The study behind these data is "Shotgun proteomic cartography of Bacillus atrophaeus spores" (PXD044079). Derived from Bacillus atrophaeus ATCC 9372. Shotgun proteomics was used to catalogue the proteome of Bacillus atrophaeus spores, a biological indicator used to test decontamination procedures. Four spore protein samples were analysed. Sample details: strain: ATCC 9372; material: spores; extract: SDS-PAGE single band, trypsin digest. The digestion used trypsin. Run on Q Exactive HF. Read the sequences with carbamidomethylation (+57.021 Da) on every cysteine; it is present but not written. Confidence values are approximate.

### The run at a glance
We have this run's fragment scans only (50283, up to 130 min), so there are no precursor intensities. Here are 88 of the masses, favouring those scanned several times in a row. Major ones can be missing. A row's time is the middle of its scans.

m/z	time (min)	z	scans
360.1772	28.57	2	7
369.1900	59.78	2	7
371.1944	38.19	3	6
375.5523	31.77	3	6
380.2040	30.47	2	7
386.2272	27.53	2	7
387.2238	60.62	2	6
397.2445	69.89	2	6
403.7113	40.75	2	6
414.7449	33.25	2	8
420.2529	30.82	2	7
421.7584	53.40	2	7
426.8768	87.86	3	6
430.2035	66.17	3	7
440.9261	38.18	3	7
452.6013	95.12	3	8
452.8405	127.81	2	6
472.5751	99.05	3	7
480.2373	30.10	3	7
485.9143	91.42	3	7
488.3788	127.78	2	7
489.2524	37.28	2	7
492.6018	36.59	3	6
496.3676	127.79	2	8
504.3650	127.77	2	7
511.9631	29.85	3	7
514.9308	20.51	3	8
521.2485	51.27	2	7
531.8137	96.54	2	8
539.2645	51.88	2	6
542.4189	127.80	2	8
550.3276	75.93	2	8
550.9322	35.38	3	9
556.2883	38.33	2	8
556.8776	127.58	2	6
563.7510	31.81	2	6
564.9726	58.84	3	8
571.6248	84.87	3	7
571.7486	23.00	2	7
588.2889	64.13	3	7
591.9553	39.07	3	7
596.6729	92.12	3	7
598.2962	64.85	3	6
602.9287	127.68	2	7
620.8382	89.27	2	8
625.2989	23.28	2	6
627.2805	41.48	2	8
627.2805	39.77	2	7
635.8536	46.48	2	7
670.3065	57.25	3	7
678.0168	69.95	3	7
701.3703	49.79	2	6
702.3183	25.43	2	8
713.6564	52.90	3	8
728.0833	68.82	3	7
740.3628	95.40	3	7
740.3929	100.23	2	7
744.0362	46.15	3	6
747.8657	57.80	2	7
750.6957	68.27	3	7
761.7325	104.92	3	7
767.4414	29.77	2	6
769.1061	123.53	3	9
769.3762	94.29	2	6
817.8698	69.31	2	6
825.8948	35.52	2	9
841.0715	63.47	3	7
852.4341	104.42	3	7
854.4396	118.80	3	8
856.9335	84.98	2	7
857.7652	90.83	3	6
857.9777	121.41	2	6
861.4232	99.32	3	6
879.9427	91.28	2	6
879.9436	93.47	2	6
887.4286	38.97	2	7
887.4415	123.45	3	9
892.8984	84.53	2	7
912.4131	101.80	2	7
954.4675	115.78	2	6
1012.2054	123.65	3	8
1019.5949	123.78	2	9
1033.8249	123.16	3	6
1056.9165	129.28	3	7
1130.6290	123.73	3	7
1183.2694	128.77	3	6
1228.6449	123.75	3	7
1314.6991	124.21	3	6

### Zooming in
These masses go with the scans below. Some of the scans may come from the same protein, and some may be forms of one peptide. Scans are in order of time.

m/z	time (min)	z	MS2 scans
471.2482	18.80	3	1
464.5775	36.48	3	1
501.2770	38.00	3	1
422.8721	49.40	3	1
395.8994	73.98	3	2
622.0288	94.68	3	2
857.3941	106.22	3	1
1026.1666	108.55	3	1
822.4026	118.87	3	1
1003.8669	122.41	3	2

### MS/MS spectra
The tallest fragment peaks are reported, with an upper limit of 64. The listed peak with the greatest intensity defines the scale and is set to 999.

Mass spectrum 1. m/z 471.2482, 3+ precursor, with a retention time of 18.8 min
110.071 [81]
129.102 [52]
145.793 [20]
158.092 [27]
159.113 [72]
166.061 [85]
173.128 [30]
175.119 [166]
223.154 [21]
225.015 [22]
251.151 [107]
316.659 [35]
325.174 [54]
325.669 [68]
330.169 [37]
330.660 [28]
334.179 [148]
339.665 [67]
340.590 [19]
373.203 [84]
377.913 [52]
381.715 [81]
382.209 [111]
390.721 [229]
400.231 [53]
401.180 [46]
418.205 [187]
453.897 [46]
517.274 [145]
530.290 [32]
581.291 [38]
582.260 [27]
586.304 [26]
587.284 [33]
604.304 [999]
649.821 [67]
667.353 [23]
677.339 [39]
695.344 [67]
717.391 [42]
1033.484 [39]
Match: IHKDNSISVQDR (confidence 0.99)
Protein: DNA topoisomerase 4 subunit B (parE, A0ABM5LWY9)
Annotated peaks:
ion	m/z
y(5)	604.304
y(3)	418.205
y(1)	175.119
y(4)	517.274
b(2)	251.151
H immonium	110.071
b(6)	695.344
y(11)^2	649.821
b(6)-17^2	339.665
y(3)-17	401.180
y(6)	717.391
b(6)-18	677.339
y(9)	1033.484
y(10)^2	581.291
y(5)-17	587.284
y(1)-17	158.092
y(5)-18	586.304
a(6)	667.353
a(2)	223.154

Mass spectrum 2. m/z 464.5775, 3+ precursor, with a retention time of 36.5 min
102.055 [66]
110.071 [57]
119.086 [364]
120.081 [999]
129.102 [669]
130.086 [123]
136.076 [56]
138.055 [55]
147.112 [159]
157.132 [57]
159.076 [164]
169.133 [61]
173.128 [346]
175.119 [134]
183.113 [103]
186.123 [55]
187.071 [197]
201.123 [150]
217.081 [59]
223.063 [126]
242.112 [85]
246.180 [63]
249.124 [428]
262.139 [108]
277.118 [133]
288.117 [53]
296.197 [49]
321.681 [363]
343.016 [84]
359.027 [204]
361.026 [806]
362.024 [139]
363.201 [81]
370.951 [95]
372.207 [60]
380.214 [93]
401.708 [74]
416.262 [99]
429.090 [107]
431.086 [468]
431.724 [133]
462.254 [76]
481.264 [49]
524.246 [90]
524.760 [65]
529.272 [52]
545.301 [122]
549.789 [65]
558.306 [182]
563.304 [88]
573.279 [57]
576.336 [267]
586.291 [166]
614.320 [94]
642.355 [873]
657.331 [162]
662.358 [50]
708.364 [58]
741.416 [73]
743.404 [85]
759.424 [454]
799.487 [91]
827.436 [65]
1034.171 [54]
Match: FENGGKPVTSLDK (confidence 0.99)
Protein: DNA topoisomerase 4 subunit B (parE, A0ABM5LWY9)
Annotated peaks:
ion	m/z
F immonium	120.081
y(1)-18	129.102
y(7)	759.424
a(2)	249.124
y(11)^2	558.306
y(1)	147.112
b(2)	277.118
y(1)-17	130.086
y(2)	262.139
y(12)-17^2	614.320
y(7)^2	380.214
y(5)	563.304
y(4)	462.254
y(7)-18	741.416
E immonium	102.055
y(11)-17^2	549.789
Looks chimeric with: DATPEQLR, 2+, precursor 465.24. Ions: y(1) 175.119, b(2) 187.071, b(3) 288.117, y(3) 416.262, y(4) 545.301, y(5) 642.355, y(6) 743.404

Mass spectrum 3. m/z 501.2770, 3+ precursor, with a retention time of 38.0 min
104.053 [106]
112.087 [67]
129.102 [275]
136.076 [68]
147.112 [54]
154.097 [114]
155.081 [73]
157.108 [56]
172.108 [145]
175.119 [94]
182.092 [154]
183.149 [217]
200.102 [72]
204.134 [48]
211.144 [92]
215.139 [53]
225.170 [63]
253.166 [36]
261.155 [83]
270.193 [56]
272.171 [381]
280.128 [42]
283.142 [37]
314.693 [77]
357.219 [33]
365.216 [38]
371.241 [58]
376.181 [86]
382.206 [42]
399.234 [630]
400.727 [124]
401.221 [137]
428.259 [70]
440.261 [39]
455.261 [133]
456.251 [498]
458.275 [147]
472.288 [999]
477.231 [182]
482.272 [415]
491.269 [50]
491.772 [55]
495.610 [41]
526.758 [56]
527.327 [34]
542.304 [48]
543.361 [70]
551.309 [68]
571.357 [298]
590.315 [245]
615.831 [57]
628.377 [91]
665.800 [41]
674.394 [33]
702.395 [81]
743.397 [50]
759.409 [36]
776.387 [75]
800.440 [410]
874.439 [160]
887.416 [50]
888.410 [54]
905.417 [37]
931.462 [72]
Match: RVTTLMGDKVEPR (confidence 0.99)
Protein: DNA topoisomerase 4 subunit B (parE, A0ABM5LWY9)
Annotated peaks:
ion	m/z
y(4)-18	482.272
y(7)	800.440
y(2)	272.171
b(5)	571.357
b(8)	874.439
b(4)	458.275
y(3)	401.221
M immonium	104.053
y(1)	175.119
y(5)	628.377
b(6)	702.395
y(5)^2	314.693
y(8)	931.462
a(5)	543.361
b(10)^2	551.309
R-17 immonium	112.087
b(11)^2	615.831
y(1)-18	157.108
y(6)	743.397
b(10)-18^2	542.304
precursor-17^3	495.610
b(4)-18	440.261
b(7)	759.409
b(3)	357.219

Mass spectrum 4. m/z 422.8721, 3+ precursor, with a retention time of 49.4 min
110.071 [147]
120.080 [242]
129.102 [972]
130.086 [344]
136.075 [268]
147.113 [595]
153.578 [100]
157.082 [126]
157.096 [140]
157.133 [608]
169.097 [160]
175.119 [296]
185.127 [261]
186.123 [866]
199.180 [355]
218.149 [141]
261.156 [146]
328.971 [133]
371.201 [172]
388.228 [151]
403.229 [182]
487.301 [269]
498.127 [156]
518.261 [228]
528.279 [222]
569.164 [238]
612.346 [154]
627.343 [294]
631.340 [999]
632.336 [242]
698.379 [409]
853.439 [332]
Match: none found

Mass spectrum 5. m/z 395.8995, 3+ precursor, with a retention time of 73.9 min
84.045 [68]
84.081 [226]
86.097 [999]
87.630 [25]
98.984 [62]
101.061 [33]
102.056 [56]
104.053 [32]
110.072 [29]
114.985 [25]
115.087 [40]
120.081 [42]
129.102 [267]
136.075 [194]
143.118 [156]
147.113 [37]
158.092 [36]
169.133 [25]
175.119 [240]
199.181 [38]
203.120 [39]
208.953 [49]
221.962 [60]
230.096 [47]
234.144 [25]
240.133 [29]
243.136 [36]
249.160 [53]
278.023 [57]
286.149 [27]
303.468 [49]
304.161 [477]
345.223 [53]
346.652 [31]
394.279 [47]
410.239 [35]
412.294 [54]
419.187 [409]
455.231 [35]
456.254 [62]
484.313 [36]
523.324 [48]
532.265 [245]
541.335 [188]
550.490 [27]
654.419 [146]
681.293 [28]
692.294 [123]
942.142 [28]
Match: GLKIELIDER (confidence 0.99)
Protein: DNA topoisomerase 4 subunit B (parE, A0ABM5LWY9)
Annotated peaks:
ion	m/z
L/I immonium	86.097
y(2)	304.161
y(3)	419.187
y(1)	175.119
K-17 immonium	84.081
b(5)	541.335
a(2)	143.118
b(6)	654.419
E-18 immonium	84.045
E immonium	102.056
b(4)	412.294
b(5)-18	523.324
b(4)-18	394.279
int. LKIE	484.313
y(1)-17	158.092
int. IE	243.136
y(2)-18	286.149

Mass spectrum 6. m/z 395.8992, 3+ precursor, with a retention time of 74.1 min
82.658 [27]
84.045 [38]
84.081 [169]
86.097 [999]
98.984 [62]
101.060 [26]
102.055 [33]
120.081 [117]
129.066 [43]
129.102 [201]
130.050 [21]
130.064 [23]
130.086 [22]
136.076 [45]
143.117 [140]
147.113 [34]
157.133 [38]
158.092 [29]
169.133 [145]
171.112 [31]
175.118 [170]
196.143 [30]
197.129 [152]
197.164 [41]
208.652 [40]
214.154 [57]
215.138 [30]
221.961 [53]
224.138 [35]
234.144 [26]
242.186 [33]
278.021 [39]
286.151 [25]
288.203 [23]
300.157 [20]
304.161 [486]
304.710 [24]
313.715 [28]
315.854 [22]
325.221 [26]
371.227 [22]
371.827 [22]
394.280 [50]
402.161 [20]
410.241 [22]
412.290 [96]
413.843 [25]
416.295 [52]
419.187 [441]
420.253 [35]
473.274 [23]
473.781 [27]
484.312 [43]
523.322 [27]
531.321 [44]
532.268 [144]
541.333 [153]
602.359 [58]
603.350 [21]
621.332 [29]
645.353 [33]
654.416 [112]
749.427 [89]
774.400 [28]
The same precursor as scan 5 and at about the same time. Recurring here: that scan's b(4), b(5), b(6), y(1), y(2) and y(3).
Match: GLKIELIDER (confidence 0.99)
Protein: DNA topoisomerase 4 subunit B (parE, A0ABM5LWY9)
Annotated peaks:
ion	m/z
L/I immonium	86.097
y(2)	304.161
y(3)	419.187
y(1)	175.118
K-17 immonium	84.081
b(5)	541.333
y(4)	532.268
a(2)	143.117
b(6)	654.416
b(4)	412.290
b(4)-18	394.280
int. LKIE	484.312
E-18 immonium	84.045
int. LK	242.186
y(5)	645.353
E immonium	102.055
b(2)	171.112
y(1)-17	158.092
y(6)	774.400
b(5)-18	523.322
y(2)-18	286.151
int. KIE	371.227
y(3)-17	402.161
Looks chimeric with: QIPVFADLRK, 3+, precursor 396.24. Ions: y(1) 147.113, y(3) 416.295, y(4) 531.321, y(5) 602.359, y(6) 749.427

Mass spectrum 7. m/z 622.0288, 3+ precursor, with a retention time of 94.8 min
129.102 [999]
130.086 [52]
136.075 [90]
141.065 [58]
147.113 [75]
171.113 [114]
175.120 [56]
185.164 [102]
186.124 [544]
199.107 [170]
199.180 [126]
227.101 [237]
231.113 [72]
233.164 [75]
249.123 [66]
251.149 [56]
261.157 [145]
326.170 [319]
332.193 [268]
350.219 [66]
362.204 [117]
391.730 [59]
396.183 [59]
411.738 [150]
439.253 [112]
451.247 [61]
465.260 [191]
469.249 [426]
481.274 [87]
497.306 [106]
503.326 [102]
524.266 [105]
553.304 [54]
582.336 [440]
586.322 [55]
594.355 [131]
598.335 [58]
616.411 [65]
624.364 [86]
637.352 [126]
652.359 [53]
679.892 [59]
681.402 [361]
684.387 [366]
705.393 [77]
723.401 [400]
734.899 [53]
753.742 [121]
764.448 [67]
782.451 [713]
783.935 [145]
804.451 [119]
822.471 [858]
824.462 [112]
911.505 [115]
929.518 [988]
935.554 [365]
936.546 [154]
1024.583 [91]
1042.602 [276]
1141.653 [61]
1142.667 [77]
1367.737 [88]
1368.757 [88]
Match: LGKPTPEVIFTVLHAGGK (confidence 0.99)
Protein: DNA topoisomerase 4 subunit B (parE, A0ABM5LWY9)
Annotated peaks:
ion	m/z
y(1)-18	129.102
y(9)	929.518
b(8)	822.471
y(8)	782.451
y(2)-18	186.124
y(6)	582.336
y(5)	469.249
b(7)	723.401
y(13)^2	684.387
b(9)	935.554
y(7)	681.402
int. PEV	326.170
y(10)	1042.602
y(4)	332.193
int. PE	227.101
y(9)^2	465.260
int. PT	199.107
b(8)^2	411.738
y(3)	261.157
b(6)	594.355
int. PTPEVI	637.352
b(8)-18	804.451
b(7)^2	362.204
y(9)-18	911.505
b(2)	171.113
int. PEVI	439.253
b(5)	497.306
y(10)-18	1024.583
b(7)-18	705.393
y(1)	147.113
int. FT-18	231.113
y(8)-18	764.448
int. VLH	350.219
int. FT	249.123
y(8)^2	391.730
int. LH	251.149
int. PEVIF	586.322
y(1)-17	130.086

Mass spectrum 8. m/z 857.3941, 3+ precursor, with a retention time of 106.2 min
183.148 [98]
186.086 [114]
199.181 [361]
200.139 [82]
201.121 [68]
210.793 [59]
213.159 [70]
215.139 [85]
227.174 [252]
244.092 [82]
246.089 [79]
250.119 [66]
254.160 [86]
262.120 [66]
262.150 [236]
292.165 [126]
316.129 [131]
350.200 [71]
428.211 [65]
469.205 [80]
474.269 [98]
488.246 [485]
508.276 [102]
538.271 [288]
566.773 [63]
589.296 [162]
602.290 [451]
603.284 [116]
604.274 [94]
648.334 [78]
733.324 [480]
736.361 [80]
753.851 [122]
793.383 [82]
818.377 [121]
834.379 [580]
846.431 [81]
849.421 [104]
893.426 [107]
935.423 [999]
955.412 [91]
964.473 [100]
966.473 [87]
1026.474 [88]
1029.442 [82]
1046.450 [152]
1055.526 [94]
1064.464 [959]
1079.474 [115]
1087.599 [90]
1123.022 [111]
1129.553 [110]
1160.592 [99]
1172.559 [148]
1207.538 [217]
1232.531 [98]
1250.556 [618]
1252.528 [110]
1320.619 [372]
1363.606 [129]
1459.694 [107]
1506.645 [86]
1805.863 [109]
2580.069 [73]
Match: YKGLGEMNADQLWETTMNPESR (confidence 0.99)
Protein: DNA topoisomerase 4 subunit B (parE, A0ABM5LWY9)
Annotated peaks:
ion	m/z
y(8)	935.423
y(9)	1064.464
y(10)	1250.556
y(7)	834.379
y(4)	488.246
y(6)	733.324
y(5)	602.290
b(12)	1320.619
y(2)	262.150
b(11)	1207.538
y(9)-18	1046.450
int. WE	316.129
y(11)	1363.606
b(2)	292.165
b(13)^2	753.851
b(14)^2	818.377
b(10)	1079.474
int. NA	186.086
b(8)	893.426
y(10)-18	1232.531
b(11)^2	604.274
int. DQ	244.092
int. MN	246.089
b(6)	648.334
int. ADQL	428.211

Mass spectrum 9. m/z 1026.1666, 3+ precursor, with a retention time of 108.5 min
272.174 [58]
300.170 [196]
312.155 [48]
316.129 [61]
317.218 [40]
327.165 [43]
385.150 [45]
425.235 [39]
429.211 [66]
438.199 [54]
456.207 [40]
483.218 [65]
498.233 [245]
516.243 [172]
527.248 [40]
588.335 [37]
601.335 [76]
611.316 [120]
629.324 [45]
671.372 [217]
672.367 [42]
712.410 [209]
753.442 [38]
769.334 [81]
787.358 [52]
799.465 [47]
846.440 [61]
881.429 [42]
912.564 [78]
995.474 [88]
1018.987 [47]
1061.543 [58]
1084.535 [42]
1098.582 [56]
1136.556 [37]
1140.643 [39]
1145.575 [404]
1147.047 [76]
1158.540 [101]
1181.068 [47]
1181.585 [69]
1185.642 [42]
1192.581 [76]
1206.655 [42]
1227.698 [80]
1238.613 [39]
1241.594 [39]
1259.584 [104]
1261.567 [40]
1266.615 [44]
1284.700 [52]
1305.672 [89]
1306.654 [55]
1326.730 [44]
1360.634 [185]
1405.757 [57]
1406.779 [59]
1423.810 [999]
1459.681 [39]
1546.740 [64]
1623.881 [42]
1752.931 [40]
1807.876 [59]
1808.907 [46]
Match: SGTLTHFKPDPAMFSVTTYNFETLSER (confidence 0.90)
Protein: DNA topoisomerase 4 subunit B (parE, A0ABM5LWY9)
Annotated peaks:
ion	m/z
y(11)	1360.634
y(10)	1259.584
y(9)	1158.540
y(8)	995.474
b(11)	1181.585
y(13)	1546.740
y(7)	881.429
b(10)	1084.535
y(10)-18	1241.594
y(12)	1459.681
Looks chimeric with: EGSVTAGNAPGVNDGAGAFVLMSEEKAAELGK, 3+, precursor 1026.17. Ions: y(3) 317.218, y(6) 588.335, b(9) 787.358, y(10) 1061.543, y(11) 1192.581, y(12) 1305.672

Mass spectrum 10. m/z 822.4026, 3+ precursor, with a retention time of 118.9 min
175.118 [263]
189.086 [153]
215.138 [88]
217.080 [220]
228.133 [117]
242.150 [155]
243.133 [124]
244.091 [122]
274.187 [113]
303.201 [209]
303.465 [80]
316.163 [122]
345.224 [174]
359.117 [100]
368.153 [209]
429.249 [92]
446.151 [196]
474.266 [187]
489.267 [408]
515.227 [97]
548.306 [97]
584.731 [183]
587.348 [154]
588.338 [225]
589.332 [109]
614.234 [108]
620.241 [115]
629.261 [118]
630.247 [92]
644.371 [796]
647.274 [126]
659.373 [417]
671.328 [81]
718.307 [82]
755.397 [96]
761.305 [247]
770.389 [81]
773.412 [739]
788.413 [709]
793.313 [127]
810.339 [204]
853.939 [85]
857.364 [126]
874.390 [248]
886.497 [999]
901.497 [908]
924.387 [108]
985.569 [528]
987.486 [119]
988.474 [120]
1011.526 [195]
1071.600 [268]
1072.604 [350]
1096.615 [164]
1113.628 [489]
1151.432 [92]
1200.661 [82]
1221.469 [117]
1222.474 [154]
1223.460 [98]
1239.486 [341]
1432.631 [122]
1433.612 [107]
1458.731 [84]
Match: QQQFDYNEDAIQVLEGLEAVR (confidence 0.99)
Protein: DNA topoisomerase 4 subunit B (parE, A0ABM5LWY9)
Annotated peaks:
ion	m/z
y(8)	886.497
y(6)	644.371
y(7)	773.412
y(9)	985.569
y(10)	1113.628
b(10)	1239.486
y(1)	175.118
b(3)-17	368.153
b(6)	810.339
y(4)	474.266
y(3)	345.224
int. IQ	242.150
y(5)	587.348
b(10)-18 13C	1222.474
b(6)-17	793.313
b(5)	647.274
int. LE	243.133
int. NE	244.091
b(5)-18	629.261
int. QV	228.133
b(10)-18	1221.469
y(2)	274.187
b(7)	924.387
int. NED	359.117
b(4)-17	515.227
y(10)-18^2	548.306
y(7)-18	755.397
b(9)-17	1151.432
b(5)-17	630.247
int. LE-28	215.138

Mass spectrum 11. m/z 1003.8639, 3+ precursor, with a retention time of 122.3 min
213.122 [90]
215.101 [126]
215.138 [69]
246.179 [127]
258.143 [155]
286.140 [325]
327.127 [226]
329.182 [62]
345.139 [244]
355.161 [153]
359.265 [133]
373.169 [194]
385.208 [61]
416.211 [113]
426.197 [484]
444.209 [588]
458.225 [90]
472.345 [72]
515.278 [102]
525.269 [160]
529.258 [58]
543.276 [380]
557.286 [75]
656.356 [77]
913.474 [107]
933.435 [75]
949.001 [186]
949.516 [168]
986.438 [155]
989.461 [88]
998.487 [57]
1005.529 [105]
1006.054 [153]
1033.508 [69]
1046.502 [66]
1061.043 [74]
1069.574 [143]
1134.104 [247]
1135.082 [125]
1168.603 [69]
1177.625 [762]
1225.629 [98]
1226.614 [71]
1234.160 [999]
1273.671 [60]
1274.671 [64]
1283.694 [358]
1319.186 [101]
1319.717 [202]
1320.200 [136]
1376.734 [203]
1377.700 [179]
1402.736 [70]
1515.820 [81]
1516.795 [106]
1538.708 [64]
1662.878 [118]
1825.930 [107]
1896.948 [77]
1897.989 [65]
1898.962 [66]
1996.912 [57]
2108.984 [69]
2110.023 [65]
Match: SAVDAVISEQLAYFLEENRETATLLVK (confidence 0.99)
Protein: DNA topoisomerase 4 subunit B (parE, A0ABM5LWY9)
Annotated peaks:
ion	m/z
y(21)^2	1234.160
y(20)^2	1177.625
b(5)	444.209
b(5)-18	426.197
b(6)	543.276
y(22)^2	1283.694
int. AVD	286.140
y(19)^2	1134.104
int. SEQ	345.139
int. SEQ-18	327.127
y(24)^2	1376.734
b(4)	373.169
y(16)^2	949.001
b(6)-18	525.269
b(3)	258.143
b(4)-18	355.161
y(18)^2	1069.574
y(3)	359.265
y(2)	246.179
int. VD	215.101
y(14)	1662.878
a(5)	416.211
y(15)^2	913.474
y(15)	1825.930
y(17)^2	1005.529
a(6)	515.278
y(23)^2	1319.186
y(21)-17^2	1225.629
int. ISEQ	458.225
y(13)	1515.820
b(7)	656.356
y(18)-17^2	1061.043
y(4)	472.345
y(12)	1402.736
int. TL	215.138
y(20)-18^2	1168.603
y(22)-18^2	1274.671
int. VDAV	385.208

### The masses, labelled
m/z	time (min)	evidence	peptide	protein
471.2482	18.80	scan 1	IHKDNSISVQDR	parE
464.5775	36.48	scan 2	FENGGKPVTSLDK	parE
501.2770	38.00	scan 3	RVTTLMGDKVEPR	parE
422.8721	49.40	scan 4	unassigned	-
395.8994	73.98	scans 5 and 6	GLKIELIDER	parE
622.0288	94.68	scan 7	LGKPTPEVIFTVLHAGGK	parE
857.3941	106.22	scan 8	YKGLGEMNADQLWETTMNPESR	parE
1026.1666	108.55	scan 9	SGTLTHFKPDPAMFSVTTYNFETLSER	parE
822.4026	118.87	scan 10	QQQFDYNEDAIQVLEGLEAVR	parE
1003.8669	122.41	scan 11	SAVDAVISEQLAYFLEENRETATLLVK	parE

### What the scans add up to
- Scans 1, 2, 3, 5, 6, 7, 8, 9, 10 and 11: 9 peptides of DNA topoisomerase 4 subunit B (parE, A0ABM5LWY9). These scans cover residues 5-25, 67-78, 89-106, 148-160, 167-193, 203-212, 351-377, 577-598 and 614-626 of its 656 residues.